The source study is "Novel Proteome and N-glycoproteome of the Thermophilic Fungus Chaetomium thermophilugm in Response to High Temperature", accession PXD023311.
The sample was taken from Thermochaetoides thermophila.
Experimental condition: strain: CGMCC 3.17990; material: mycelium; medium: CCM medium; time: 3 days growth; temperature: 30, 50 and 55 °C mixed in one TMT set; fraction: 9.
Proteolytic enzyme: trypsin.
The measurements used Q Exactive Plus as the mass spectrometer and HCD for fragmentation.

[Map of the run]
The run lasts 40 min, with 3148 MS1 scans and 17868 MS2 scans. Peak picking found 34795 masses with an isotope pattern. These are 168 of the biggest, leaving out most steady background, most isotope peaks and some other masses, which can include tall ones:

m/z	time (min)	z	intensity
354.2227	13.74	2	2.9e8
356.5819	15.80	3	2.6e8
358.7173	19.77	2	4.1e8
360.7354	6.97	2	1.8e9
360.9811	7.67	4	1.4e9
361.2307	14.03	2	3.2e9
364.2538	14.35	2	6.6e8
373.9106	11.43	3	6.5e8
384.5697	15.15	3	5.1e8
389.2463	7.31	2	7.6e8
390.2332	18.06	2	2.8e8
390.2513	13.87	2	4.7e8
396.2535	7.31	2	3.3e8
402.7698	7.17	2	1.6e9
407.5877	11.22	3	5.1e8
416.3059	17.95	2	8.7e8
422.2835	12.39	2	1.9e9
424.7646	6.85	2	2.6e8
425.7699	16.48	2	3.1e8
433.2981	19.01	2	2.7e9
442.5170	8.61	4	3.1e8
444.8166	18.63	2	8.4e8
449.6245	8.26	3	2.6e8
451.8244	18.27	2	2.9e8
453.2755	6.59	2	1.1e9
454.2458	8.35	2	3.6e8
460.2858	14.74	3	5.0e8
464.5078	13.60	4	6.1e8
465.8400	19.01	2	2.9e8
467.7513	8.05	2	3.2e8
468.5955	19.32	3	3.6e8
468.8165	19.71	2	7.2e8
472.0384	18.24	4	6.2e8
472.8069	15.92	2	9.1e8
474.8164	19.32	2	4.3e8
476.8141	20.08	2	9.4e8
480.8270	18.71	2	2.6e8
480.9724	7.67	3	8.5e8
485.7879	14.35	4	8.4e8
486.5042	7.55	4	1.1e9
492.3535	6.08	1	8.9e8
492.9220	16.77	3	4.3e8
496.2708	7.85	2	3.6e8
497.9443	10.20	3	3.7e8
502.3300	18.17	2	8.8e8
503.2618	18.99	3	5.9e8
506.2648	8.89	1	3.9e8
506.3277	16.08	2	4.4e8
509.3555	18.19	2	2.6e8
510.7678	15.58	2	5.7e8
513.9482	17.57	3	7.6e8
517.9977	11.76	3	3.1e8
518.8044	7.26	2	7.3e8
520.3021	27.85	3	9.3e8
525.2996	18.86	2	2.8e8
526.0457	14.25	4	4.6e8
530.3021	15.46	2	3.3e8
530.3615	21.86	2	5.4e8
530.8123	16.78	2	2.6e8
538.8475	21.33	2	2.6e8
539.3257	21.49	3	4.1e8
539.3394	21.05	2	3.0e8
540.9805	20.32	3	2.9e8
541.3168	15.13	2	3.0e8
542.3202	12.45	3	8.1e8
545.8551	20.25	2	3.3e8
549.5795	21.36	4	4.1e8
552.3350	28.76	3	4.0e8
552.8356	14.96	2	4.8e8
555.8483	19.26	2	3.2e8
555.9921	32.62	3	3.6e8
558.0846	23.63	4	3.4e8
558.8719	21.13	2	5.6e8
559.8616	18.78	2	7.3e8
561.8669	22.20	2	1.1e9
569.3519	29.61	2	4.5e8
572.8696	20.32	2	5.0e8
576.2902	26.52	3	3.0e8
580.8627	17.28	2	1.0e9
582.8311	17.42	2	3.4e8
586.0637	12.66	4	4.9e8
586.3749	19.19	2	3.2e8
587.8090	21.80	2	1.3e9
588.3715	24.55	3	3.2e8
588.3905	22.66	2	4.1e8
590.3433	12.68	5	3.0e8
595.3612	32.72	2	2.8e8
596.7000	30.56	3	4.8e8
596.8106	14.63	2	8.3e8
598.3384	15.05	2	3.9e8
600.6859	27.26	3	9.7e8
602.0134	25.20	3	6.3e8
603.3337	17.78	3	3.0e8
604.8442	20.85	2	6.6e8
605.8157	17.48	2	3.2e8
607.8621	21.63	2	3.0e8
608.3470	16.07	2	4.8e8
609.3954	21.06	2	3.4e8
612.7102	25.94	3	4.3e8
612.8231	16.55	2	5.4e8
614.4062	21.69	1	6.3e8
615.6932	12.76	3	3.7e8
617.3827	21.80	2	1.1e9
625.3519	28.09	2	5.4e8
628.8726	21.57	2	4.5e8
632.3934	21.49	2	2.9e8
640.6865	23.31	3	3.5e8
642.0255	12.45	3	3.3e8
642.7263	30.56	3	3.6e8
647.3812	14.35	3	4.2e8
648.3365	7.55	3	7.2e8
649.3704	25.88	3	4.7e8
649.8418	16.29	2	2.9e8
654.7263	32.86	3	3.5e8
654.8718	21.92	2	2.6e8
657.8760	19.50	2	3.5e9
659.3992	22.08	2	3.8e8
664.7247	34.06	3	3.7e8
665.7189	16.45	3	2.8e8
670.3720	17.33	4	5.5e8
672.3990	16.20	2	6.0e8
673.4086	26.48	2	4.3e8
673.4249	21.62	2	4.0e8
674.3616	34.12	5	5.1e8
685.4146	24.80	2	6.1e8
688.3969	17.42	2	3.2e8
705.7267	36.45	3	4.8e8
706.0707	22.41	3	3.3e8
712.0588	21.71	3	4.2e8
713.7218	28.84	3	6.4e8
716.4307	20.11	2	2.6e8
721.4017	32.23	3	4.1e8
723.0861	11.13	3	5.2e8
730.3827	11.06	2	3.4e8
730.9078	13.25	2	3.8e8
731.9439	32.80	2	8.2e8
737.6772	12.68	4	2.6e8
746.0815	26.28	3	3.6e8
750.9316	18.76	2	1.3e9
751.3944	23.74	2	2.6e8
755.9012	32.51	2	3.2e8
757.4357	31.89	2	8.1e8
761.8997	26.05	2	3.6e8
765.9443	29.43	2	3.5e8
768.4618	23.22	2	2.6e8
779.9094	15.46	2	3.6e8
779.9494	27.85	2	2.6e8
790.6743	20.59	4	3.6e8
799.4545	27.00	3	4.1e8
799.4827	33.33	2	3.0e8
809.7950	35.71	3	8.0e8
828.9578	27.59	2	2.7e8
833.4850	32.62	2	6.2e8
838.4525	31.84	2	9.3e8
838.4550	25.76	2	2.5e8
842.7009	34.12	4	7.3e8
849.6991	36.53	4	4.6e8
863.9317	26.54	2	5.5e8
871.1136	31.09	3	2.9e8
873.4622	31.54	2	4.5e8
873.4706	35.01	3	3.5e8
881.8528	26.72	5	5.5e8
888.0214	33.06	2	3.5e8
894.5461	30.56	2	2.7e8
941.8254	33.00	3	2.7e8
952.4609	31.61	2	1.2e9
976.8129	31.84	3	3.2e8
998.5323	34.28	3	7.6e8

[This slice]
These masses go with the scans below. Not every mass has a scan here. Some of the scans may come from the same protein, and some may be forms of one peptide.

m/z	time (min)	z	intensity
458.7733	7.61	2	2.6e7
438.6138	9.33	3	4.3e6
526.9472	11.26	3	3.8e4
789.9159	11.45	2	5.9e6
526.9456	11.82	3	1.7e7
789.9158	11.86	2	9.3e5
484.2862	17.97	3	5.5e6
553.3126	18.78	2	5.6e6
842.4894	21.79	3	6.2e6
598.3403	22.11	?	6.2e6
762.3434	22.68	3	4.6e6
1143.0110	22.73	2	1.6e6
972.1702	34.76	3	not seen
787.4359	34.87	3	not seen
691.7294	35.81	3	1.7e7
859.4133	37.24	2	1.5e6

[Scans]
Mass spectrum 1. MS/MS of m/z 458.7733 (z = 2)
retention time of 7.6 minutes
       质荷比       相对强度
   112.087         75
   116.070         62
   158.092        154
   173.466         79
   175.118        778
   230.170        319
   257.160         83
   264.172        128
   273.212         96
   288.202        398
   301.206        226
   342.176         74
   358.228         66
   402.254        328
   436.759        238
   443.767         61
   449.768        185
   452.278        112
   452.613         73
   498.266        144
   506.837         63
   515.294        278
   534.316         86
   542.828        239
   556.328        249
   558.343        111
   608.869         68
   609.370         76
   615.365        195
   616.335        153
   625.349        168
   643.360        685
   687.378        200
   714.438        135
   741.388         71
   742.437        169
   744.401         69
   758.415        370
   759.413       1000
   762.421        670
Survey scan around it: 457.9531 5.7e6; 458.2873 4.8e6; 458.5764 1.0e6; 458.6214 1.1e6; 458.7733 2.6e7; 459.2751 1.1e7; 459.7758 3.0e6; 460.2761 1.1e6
Peak identities: 112.087 is immonium R-NH3, 158.092 is y1-NH3+, 175.118 is y1+, 230.170 is tag ion, 257.160 is y2-NH3+, 273.212 is a1+, 301.206 is b1+, 402.254 is b2+, 449.768 is precursor-H2O++, 498.266 is y5-NH3+, 515.294 is y5+, 556.328 is b4+, 615.365 is a5+, 616.335 is y6+, 625.349 is b5-H2O+, 643.360 is b5+
Possible peptides:
1) [+229.1629]-ATPGSVR [favoured]

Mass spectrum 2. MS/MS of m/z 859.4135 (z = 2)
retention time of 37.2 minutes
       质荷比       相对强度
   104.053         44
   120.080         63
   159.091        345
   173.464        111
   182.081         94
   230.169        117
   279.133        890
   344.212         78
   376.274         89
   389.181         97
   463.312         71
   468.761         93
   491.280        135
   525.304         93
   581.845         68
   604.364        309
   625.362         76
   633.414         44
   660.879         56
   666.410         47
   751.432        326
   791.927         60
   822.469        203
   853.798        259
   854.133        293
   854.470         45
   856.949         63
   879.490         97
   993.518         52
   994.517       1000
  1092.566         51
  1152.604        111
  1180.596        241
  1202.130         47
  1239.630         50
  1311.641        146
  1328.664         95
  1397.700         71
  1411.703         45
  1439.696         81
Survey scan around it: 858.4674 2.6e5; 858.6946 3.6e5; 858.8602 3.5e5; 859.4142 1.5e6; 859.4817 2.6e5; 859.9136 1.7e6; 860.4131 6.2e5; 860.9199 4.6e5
Peak identities: 104.053 is immonium M, 120.080 is immonium F, 159.091 is immonium W, 182.081 is y1+, 230.169 is tag ion, 279.133 is y2+, 344.212 is b1+, 389.181 is y3-H2O+, 491.280 is b2+, 604.364 is b3+, 751.432 is b4+, 822.469 is b5+, 879.490 is b6+, 994.517 is b7+, 1152.604 is a8+, 1180.596 is b8+, 1311.641 is b9+, 1411.703 is a10+, 1439.696 is b10+
Possible peptides:
1) [+229.1629]-NFLFAGDWMQPY [secure]

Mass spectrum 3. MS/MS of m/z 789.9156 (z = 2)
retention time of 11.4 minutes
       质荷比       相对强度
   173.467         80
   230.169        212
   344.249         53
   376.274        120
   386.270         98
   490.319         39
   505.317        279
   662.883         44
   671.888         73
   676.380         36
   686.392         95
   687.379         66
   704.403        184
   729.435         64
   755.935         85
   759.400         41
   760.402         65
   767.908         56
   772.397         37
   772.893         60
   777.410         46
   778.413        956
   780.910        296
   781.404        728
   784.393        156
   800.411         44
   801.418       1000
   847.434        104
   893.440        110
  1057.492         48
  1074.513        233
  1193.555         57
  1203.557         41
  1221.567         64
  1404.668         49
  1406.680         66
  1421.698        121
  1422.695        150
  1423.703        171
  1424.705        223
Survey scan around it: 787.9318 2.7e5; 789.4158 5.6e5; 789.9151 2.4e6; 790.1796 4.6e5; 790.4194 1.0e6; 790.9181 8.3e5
Peak identities: 230.169 is tag ion, 376.274 is y1+, 386.270 is b1+, 505.317 is y2+, 686.392 is b3+, 760.402 is y5-H2O+, 778.413 is y5+, 780.910 is precursor-H2O++, 781.404 is precursor-NH3++, 784.393 is b4-NH3+, 801.418 is b4+, 893.440 is y6+, 1057.492 is b7-NH3+, 1074.513 is b7+, 1193.555 is y8+, 1203.557 is b8+
Possible peptides:
1) [+229.1629]-RWNN[+0.9840]GTDEK[+229.1629] [secure]

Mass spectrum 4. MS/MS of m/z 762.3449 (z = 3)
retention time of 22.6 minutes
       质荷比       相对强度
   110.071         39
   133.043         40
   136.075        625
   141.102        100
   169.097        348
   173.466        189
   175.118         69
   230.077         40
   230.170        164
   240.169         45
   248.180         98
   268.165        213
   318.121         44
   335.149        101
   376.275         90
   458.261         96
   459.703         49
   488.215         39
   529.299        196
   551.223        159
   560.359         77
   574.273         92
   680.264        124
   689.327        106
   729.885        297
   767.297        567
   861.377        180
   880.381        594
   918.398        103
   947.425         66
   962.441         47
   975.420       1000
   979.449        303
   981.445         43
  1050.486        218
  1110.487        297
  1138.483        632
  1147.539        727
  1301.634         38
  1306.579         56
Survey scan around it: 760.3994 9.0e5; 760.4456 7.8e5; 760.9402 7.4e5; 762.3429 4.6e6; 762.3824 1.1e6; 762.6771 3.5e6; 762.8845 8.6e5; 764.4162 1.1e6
Peak identities: 133.043 is immonium C(cam), 136.075 is immonium Y, 141.102 is int PA-CO, 169.097 is int PA, 175.118 is y1+, 230.077 is int GDG, 230.170 is tag ion, 268.165 is int PAV, 318.121 is y2-NH3+, 335.149 is y2+, 458.261 is b2+, 529.299 is b3+, 551.223 is y4+, 574.273 is y10++, 680.264 is y5+, 689.327 is b4+, 767.297 is y6+, 861.377 is b6+, 880.381 is y7+, 918.398 is b7+, 947.425 is a8+, 975.420 is b8+, 979.449 is y8+, 1050.486 is y9+, 1110.487 is a9+, 1138.483 is b9+, 1147.539 is y10+, 1306.579 is b11+
Possible peptides:
1) [+229.1629]-PMAC[+57.0215]GDGGYPAVLSESEC[+57.0215]R [secure]

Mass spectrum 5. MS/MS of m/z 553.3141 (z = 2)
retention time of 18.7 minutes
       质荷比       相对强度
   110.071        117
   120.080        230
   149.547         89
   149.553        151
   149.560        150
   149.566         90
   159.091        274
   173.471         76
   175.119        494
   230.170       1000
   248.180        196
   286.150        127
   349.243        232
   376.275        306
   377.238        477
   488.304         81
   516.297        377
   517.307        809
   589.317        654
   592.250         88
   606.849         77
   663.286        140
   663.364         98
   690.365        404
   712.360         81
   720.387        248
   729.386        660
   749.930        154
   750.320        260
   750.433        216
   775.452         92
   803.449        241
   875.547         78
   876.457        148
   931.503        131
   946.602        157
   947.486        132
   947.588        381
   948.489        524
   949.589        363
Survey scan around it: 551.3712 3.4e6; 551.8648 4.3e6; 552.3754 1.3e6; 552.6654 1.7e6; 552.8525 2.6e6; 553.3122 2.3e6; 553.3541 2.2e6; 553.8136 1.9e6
Peak identities: 120.080 is immonium F, 175.119 is y1+, 230.170 is tag ion, 286.150 is y2-NH3+, 349.243 is a1+, 377.238 is b1+, 517.307 is y4+, 589.317 is b3+, 690.365 is b4+, 712.360 is y6-NH3+, 729.386 is y6+, 775.452 is a5+, 803.449 is b5+, 931.503 is b6+
Possible peptides:
1) [+229.1629]-FPDTLQR [probable]

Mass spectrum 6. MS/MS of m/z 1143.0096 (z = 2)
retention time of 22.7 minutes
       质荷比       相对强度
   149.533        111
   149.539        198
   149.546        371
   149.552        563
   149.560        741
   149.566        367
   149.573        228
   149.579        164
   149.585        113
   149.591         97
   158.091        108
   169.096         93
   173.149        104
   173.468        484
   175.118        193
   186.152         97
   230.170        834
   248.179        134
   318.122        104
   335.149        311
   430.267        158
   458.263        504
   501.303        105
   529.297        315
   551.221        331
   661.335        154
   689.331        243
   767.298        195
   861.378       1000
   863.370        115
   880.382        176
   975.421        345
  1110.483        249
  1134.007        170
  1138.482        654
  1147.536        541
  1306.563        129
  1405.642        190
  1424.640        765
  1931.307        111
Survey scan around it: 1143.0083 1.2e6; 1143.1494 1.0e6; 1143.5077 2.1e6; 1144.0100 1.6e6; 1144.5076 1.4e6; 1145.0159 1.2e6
The same neutral mass as scan 4, in a different charge state and at about the same time. The peaks in common include scan 4's b9+, b11+, y1+, y2+, y4+, y6+, y7+ and y10+.
Peak identities: 158.091 is y1-NH3+, 169.096 is int PA, 175.118 is y1+, 230.170 is tag ion, 318.122 is y2-NH3+, 335.149 is y2+, 430.267 is a2+, 458.263 is b2+, 501.303 is a3+, 529.297 is b3+, 551.221 is y4+, 661.335 is a4+, 689.331 is b4+, 767.298 is y6+, 861.378 is b6+, 880.382 is y7+, 975.421 is b8+, 1110.483 is a9+, 1134.007 is precursor-H2O++, 1138.482 is b9+, 1147.536 is y10+, 1306.563 is b11+, 1405.642 is b12+, 1424.640 is y13+
Possible peptides:
1) [+229.1629]-PMAC[+57.0215]GDGGYPAVLSESEC[+57.0215]R [secure]

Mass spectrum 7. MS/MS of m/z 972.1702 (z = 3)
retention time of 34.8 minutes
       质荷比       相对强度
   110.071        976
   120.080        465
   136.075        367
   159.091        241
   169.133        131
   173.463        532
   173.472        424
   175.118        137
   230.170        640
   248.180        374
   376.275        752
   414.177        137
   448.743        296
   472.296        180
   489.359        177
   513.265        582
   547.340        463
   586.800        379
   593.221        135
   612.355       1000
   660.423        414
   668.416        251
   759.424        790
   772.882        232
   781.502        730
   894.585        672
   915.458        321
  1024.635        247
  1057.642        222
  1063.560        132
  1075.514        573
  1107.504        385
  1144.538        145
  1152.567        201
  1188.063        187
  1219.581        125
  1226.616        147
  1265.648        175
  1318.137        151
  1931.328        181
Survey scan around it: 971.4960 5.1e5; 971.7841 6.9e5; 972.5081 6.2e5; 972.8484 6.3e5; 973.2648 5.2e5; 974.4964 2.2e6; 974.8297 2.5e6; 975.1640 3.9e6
Peak identities: 136.075 is immonium Y, 159.091 is immonium W, 230.170 is tag ion, 376.275 is y1+, 472.296 is b2+, 547.340 is y3+, 660.423 is y4+, 668.416 is b4+, 781.502 is b5+, 894.585 is b6+, 1057.642 is b7+, 1152.567 is y7+, 1265.648 is y8+
Possible peptides:
1) [+229.1629]-EIPVLIYAGDADYIC[+57.0215]NW[+31.9898]LGNK[+229.1629] [probable]

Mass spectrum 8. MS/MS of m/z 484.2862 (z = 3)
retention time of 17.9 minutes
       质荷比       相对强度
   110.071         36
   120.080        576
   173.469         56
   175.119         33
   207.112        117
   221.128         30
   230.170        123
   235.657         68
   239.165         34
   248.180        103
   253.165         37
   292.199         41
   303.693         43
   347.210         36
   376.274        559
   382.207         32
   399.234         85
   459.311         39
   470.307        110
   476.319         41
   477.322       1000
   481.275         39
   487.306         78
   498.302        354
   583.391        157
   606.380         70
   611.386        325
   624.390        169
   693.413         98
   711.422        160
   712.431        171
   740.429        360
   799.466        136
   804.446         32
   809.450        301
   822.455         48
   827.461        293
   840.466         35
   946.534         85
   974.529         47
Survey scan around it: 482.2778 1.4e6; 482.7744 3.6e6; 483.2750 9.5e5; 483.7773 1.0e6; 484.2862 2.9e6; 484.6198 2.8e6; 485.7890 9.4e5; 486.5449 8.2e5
Peak identities: 120.080 is immonium F, 230.170 is tag ion, 239.165 is y2++, 253.165 is b2-NH3+, 303.693 is y3-H2O++, 347.210 is y4-H2O++, 376.274 is y1+, 382.207 is b3-NH3+, 399.234 is b3+, 459.311 is y2-H2O+, 470.307 is a4+, 477.322 is y2+, 481.275 is b4-NH3+, 498.302 is b4+, 583.391 is a5+, 606.380 is y3-H2O+, 611.386 is b5+, 624.390 is y3+, 693.413 is y4-H2O+, 711.422 is y4+, 712.431 is a6+, 740.429 is b6+, 799.466 is a7+, 809.450 is b7-H2O+, 822.455 is y5-H2O+, 827.461 is b7+, 840.466 is y5+, 946.534 is a8+, 974.529 is b8+
Possible peptides:
1) LREVIESFTK[+229.1629] [secure]

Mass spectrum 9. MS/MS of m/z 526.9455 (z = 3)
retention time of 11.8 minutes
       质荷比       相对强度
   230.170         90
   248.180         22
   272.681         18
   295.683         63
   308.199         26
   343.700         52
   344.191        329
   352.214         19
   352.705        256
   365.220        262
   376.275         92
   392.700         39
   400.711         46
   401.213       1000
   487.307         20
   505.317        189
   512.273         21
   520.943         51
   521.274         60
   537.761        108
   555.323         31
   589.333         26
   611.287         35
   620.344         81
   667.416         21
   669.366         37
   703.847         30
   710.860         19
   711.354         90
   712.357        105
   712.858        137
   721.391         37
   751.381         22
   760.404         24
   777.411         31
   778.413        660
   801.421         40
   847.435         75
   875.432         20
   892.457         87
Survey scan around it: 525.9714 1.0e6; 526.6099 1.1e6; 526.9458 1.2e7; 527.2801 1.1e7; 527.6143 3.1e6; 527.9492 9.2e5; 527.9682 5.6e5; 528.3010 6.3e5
Same neutral mass as scan 3, at another charge and at about the same time. The peaks in common include that scan's b4+, y1+, y2+ and y5+.
Peak identities: 230.170 is tag ion, 343.700 is b3++, 376.275 is y1+, 392.700 is b4-NH3++, 401.213 is b4++, 487.307 is y2-H2O+, 505.317 is y2+, 520.943 is precursor-H2O+++, 521.274 is precursor-NH3+++, 537.761 is b7++, 555.323 is b2-NH3+, 620.344 is y3+, 669.366 is b3-NH3+, 721.391 is y4+, 760.404 is y5-H2O+, 778.413 is y5+, 801.421 is b4+, 875.432 is y6-H2O+
Possible peptides:
1) [+229.1629]-RWNN[+0.9840]GTDEK[+229.1629] [probable]
2) [+229.1629]-RWN[+0.9840]NGTDEK[+229.1629] [outside chance]

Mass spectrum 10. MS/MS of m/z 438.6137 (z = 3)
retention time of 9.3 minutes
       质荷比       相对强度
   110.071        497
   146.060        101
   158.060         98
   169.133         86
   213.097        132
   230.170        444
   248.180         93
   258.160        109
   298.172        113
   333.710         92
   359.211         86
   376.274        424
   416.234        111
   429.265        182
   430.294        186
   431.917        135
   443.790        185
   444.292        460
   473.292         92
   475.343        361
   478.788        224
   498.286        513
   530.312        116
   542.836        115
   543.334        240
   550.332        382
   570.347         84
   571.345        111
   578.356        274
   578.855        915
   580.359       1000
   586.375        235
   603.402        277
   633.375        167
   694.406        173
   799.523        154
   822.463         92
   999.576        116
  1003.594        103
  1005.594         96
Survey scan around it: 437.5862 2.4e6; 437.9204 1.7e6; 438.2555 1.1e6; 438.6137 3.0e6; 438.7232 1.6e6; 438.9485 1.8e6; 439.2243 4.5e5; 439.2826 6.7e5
Peak identities: 230.170 is tag ion, 258.160 is b2++, 298.172 is b3-NH3++, 359.211 is b1+, 376.274 is y1+, 475.343 is y2+, 498.286 is b2-NH3+, 586.375 is y3-NH3+, 603.402 is y3+, 694.406 is b4-NH3+, 799.523 is y5+, 822.463 is b5-NH3+
Possible peptides:
1) [+229.1629]-ERPVQVK[+229.1629] [secure]

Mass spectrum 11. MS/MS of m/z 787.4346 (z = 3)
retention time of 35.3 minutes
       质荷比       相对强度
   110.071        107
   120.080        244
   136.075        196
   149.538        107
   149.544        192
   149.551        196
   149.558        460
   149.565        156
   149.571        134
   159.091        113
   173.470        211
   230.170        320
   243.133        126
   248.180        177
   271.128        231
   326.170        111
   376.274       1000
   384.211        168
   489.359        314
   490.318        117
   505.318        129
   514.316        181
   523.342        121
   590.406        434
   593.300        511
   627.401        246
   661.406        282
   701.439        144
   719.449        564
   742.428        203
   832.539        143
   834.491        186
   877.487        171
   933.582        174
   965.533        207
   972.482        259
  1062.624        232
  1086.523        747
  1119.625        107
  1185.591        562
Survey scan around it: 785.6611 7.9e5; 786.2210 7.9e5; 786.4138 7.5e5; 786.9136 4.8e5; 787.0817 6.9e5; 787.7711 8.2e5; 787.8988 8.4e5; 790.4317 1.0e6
Peak identities: 230.170 is tag ion, 243.133 is int IE, 376.274 is y1+, 384.211 is b2-NH3+, 489.359 is y2+, 514.316 is b3+, 590.406 is y3+, 627.401 is b4+, 701.439 is y4-H2O+, 719.449 is y4+, 742.428 is b5+, 832.539 is y5+, 933.582 is y6+, 972.482 is b7+, 1062.624 is y7+, 1086.523 is b8+, 1185.591 is b9+
Possible peptides:
1) [+229.1629]-GNILDDDNVIETLETLK[+229.1629] [secure]

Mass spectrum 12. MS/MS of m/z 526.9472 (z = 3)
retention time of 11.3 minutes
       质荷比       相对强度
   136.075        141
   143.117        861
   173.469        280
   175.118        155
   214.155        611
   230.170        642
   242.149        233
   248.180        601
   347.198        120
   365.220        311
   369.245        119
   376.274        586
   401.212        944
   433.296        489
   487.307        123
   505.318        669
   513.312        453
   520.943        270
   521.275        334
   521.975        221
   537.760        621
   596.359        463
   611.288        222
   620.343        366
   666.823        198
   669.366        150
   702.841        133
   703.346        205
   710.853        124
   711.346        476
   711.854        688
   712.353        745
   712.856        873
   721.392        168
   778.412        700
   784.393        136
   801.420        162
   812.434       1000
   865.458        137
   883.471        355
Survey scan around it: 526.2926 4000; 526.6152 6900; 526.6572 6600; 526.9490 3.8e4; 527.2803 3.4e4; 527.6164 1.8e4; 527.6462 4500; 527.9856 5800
The same neutral mass as scan 3, in a different charge state and at about the same time. Recurring here: that scan's b4+, y1+, y2+ and y5+.
Peak identities: 230.170 is tag ion, 376.274 is y1+, 401.212 is b4++, 487.307 is y2-H2O+, 505.318 is y2+, 520.943 is precursor-H2O+++, 521.275 is precursor-NH3+++, 537.760 is b7++, 620.343 is y3+, 669.366 is b3-NH3+, 721.392 is y4+, 778.412 is y5+, 784.393 is b4-NH3+, 801.420 is b4+
Possible peptides:
1) [+229.1629]-RWNN[+0.9840]GTDEK[+229.1629] [secure]

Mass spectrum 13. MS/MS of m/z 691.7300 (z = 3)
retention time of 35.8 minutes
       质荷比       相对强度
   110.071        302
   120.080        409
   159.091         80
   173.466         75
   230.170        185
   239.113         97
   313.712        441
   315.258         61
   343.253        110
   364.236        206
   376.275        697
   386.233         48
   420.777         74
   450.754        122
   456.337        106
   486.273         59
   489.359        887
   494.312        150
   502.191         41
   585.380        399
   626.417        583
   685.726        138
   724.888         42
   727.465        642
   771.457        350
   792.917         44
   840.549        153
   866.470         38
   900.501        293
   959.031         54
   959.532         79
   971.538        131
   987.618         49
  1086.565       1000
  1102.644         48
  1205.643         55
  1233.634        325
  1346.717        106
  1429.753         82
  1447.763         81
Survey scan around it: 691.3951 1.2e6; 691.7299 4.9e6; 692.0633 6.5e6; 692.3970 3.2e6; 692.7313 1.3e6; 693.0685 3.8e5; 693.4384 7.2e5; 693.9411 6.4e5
Peak identities: 110.071 is immonium H, 120.080 is immonium F, 159.091 is immonium W, 230.170 is tag ion, 239.113 is int TH, 313.712 is y3++, 315.258 is a1+, 343.253 is b1+, 364.236 is y4++, 376.275 is y1+, 420.777 is y5++, 456.337 is b2+, 489.359 is y2+, 494.312 is y6++, 502.191 is int WEAD, 585.380 is b3+, 626.417 is y3+, 685.726 is precursor-H2O+++, 727.465 is y4+, 771.457 is b4+, 792.917 is b11++, 840.549 is y5+, 900.501 is b5+, 971.538 is b6+, 987.618 is y6+, 1086.565 is b7+, 1102.644 is y7+, 1205.643 is a8+, 1233.634 is b8+, 1346.717 is b9+, 1429.753 is b10-H2O+, 1447.763 is b10+
Possible peptides:
1) [+229.1629]-ILQ[+0.9840]WEADFLTHLK[+229.1629] [secure]

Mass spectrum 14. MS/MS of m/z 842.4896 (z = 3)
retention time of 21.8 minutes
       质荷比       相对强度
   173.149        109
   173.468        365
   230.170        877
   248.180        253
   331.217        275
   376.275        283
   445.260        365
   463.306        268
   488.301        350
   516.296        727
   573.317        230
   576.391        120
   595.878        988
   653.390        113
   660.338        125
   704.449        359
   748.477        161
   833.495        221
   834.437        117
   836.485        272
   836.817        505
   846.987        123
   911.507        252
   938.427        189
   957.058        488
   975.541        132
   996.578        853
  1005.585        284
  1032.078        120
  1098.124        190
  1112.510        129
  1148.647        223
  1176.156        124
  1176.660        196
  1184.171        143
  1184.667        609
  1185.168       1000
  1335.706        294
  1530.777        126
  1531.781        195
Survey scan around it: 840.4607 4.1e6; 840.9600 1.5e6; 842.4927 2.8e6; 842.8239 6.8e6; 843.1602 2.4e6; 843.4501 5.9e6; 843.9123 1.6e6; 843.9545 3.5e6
Peak identities: 230.170 is tag ion, 331.217 is b1+, 376.275 is y1+, 445.260 is b2+, 463.306 is y2+, 488.301 is a3+, 516.296 is b3+, 576.391 is y3+, 595.878 is y7++, 653.390 is y8++, 704.449 is y5+, 833.495 is y6+, 836.485 is precursor-H2O+++, 836.817 is precursor-NH3+++, 846.987 is b12++, 911.507 is b13++, 957.058 is y14++, 975.541 is b15++, 996.578 is y15-H2O++, 1005.585 is y15++, 1032.078 is b16++, 1098.124 is y17++, 1335.706 is b11+
Possible peptides:
1) [+229.1629]-TNAPE[-18.0106]IQAAIDK[+229.1629]EGAISK[+229.1629] [favoured]

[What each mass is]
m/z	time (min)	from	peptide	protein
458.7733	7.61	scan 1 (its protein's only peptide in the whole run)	[+229.1629]-ATPGSVR (uncertain)	Uncharacterized protein (G0RXW3), if the peptide is right (rests on one peptide)
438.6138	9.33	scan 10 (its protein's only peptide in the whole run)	[+229.1629]-ERPVQVK[+229.1629]	U three protein 7 (G0RZ99) (rests on one peptide)
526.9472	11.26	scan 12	[+229.1629]-RWNN[+0.9840]GTDEK[+229.1629]	ATP synthase subunit alpha (G0SHR7)
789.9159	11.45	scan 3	[+229.1629]-RWNN[+0.9840]GTDEK[+229.1629]	ATP synthase subunit alpha (G0SHR7)
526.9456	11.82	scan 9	[+229.1629]-RWNN[+0.9840]GTDEK[+229.1629] (site uncertain)	ATP synthase subunit alpha (G0SHR7)
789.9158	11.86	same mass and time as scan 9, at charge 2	[+229.1629]-RWNN[+0.9840]GTDEK[+229.1629] (site uncertain)	ATP synthase subunit alpha (G0SHR7)
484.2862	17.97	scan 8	LREVIESFTK[+229.1629]	ATP synthase subunit alpha (G0SHR7)
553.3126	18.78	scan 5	[+229.1629]-FPDTLQR	Dynein heavy chain, cytoplasmic (G0S3U5)
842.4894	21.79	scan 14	[+229.1629]-TNAPE[-18.0106]IQAAIDK[+229.1629]EGAISK[+229.1629] (uncertain)	ATP synthase subunit alpha (G0SHR7), if the peptide is right
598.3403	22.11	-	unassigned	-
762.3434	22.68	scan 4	[+229.1629]-PMAC[+57.0215]GDGGYPAVLSESEC[+57.0215]R	Carboxypeptidase (G0S6J5)
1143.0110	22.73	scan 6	[+229.1629]-PMAC[+57.0215]GDGGYPAVLSESEC[+57.0215]R	Carboxypeptidase (G0S6J5)
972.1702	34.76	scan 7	[+229.1629]-EIPVLIYAGDADYIC[+57.0215]NW[+31.9898]LGNK[+229.1629]	Carboxypeptidase (G0S6J5)
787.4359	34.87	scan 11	[+229.1629]-GNILDDDNVIETLETLK[+229.1629]	Dynein heavy chain, cytoplasmic (G0S3U5)
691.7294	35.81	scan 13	[+229.1629]-ILQ[+0.9840]WEADFLTHLK[+229.1629]	ATP synthase subunit alpha (G0SHR7)
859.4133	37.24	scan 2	[+229.1629]-NFLFAGDWMQPY	Carboxypeptidase (G0S6J5)

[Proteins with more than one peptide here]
- Scans 2, 4, 6 and 7: 3 peptides of Carboxypeptidase (CTHT_0026440, G0S6J5, Chaetomium thermophilum). These scans cover residues 322-340, 438-449 and 459-479 of its 554 residues.
- Scans 3, 8, 9, 12 and 13: 3 peptides of ATP synthase subunit alpha (CTHT_0073120, G0SHR7, Chaetomium thermophilum). These scans cover residues 229-237, 502-514 and 538-547 of its 552 residues. Scan 14 may belong here too.
- Scans 5 and 11: 2 peptides of Dynein heavy chain, cytoplasmic (CTHT_0038920, G0S3U5, Chaetomium thermophilum). These scans cover residues 70-76 and 3837-3853 of its 4413 residues.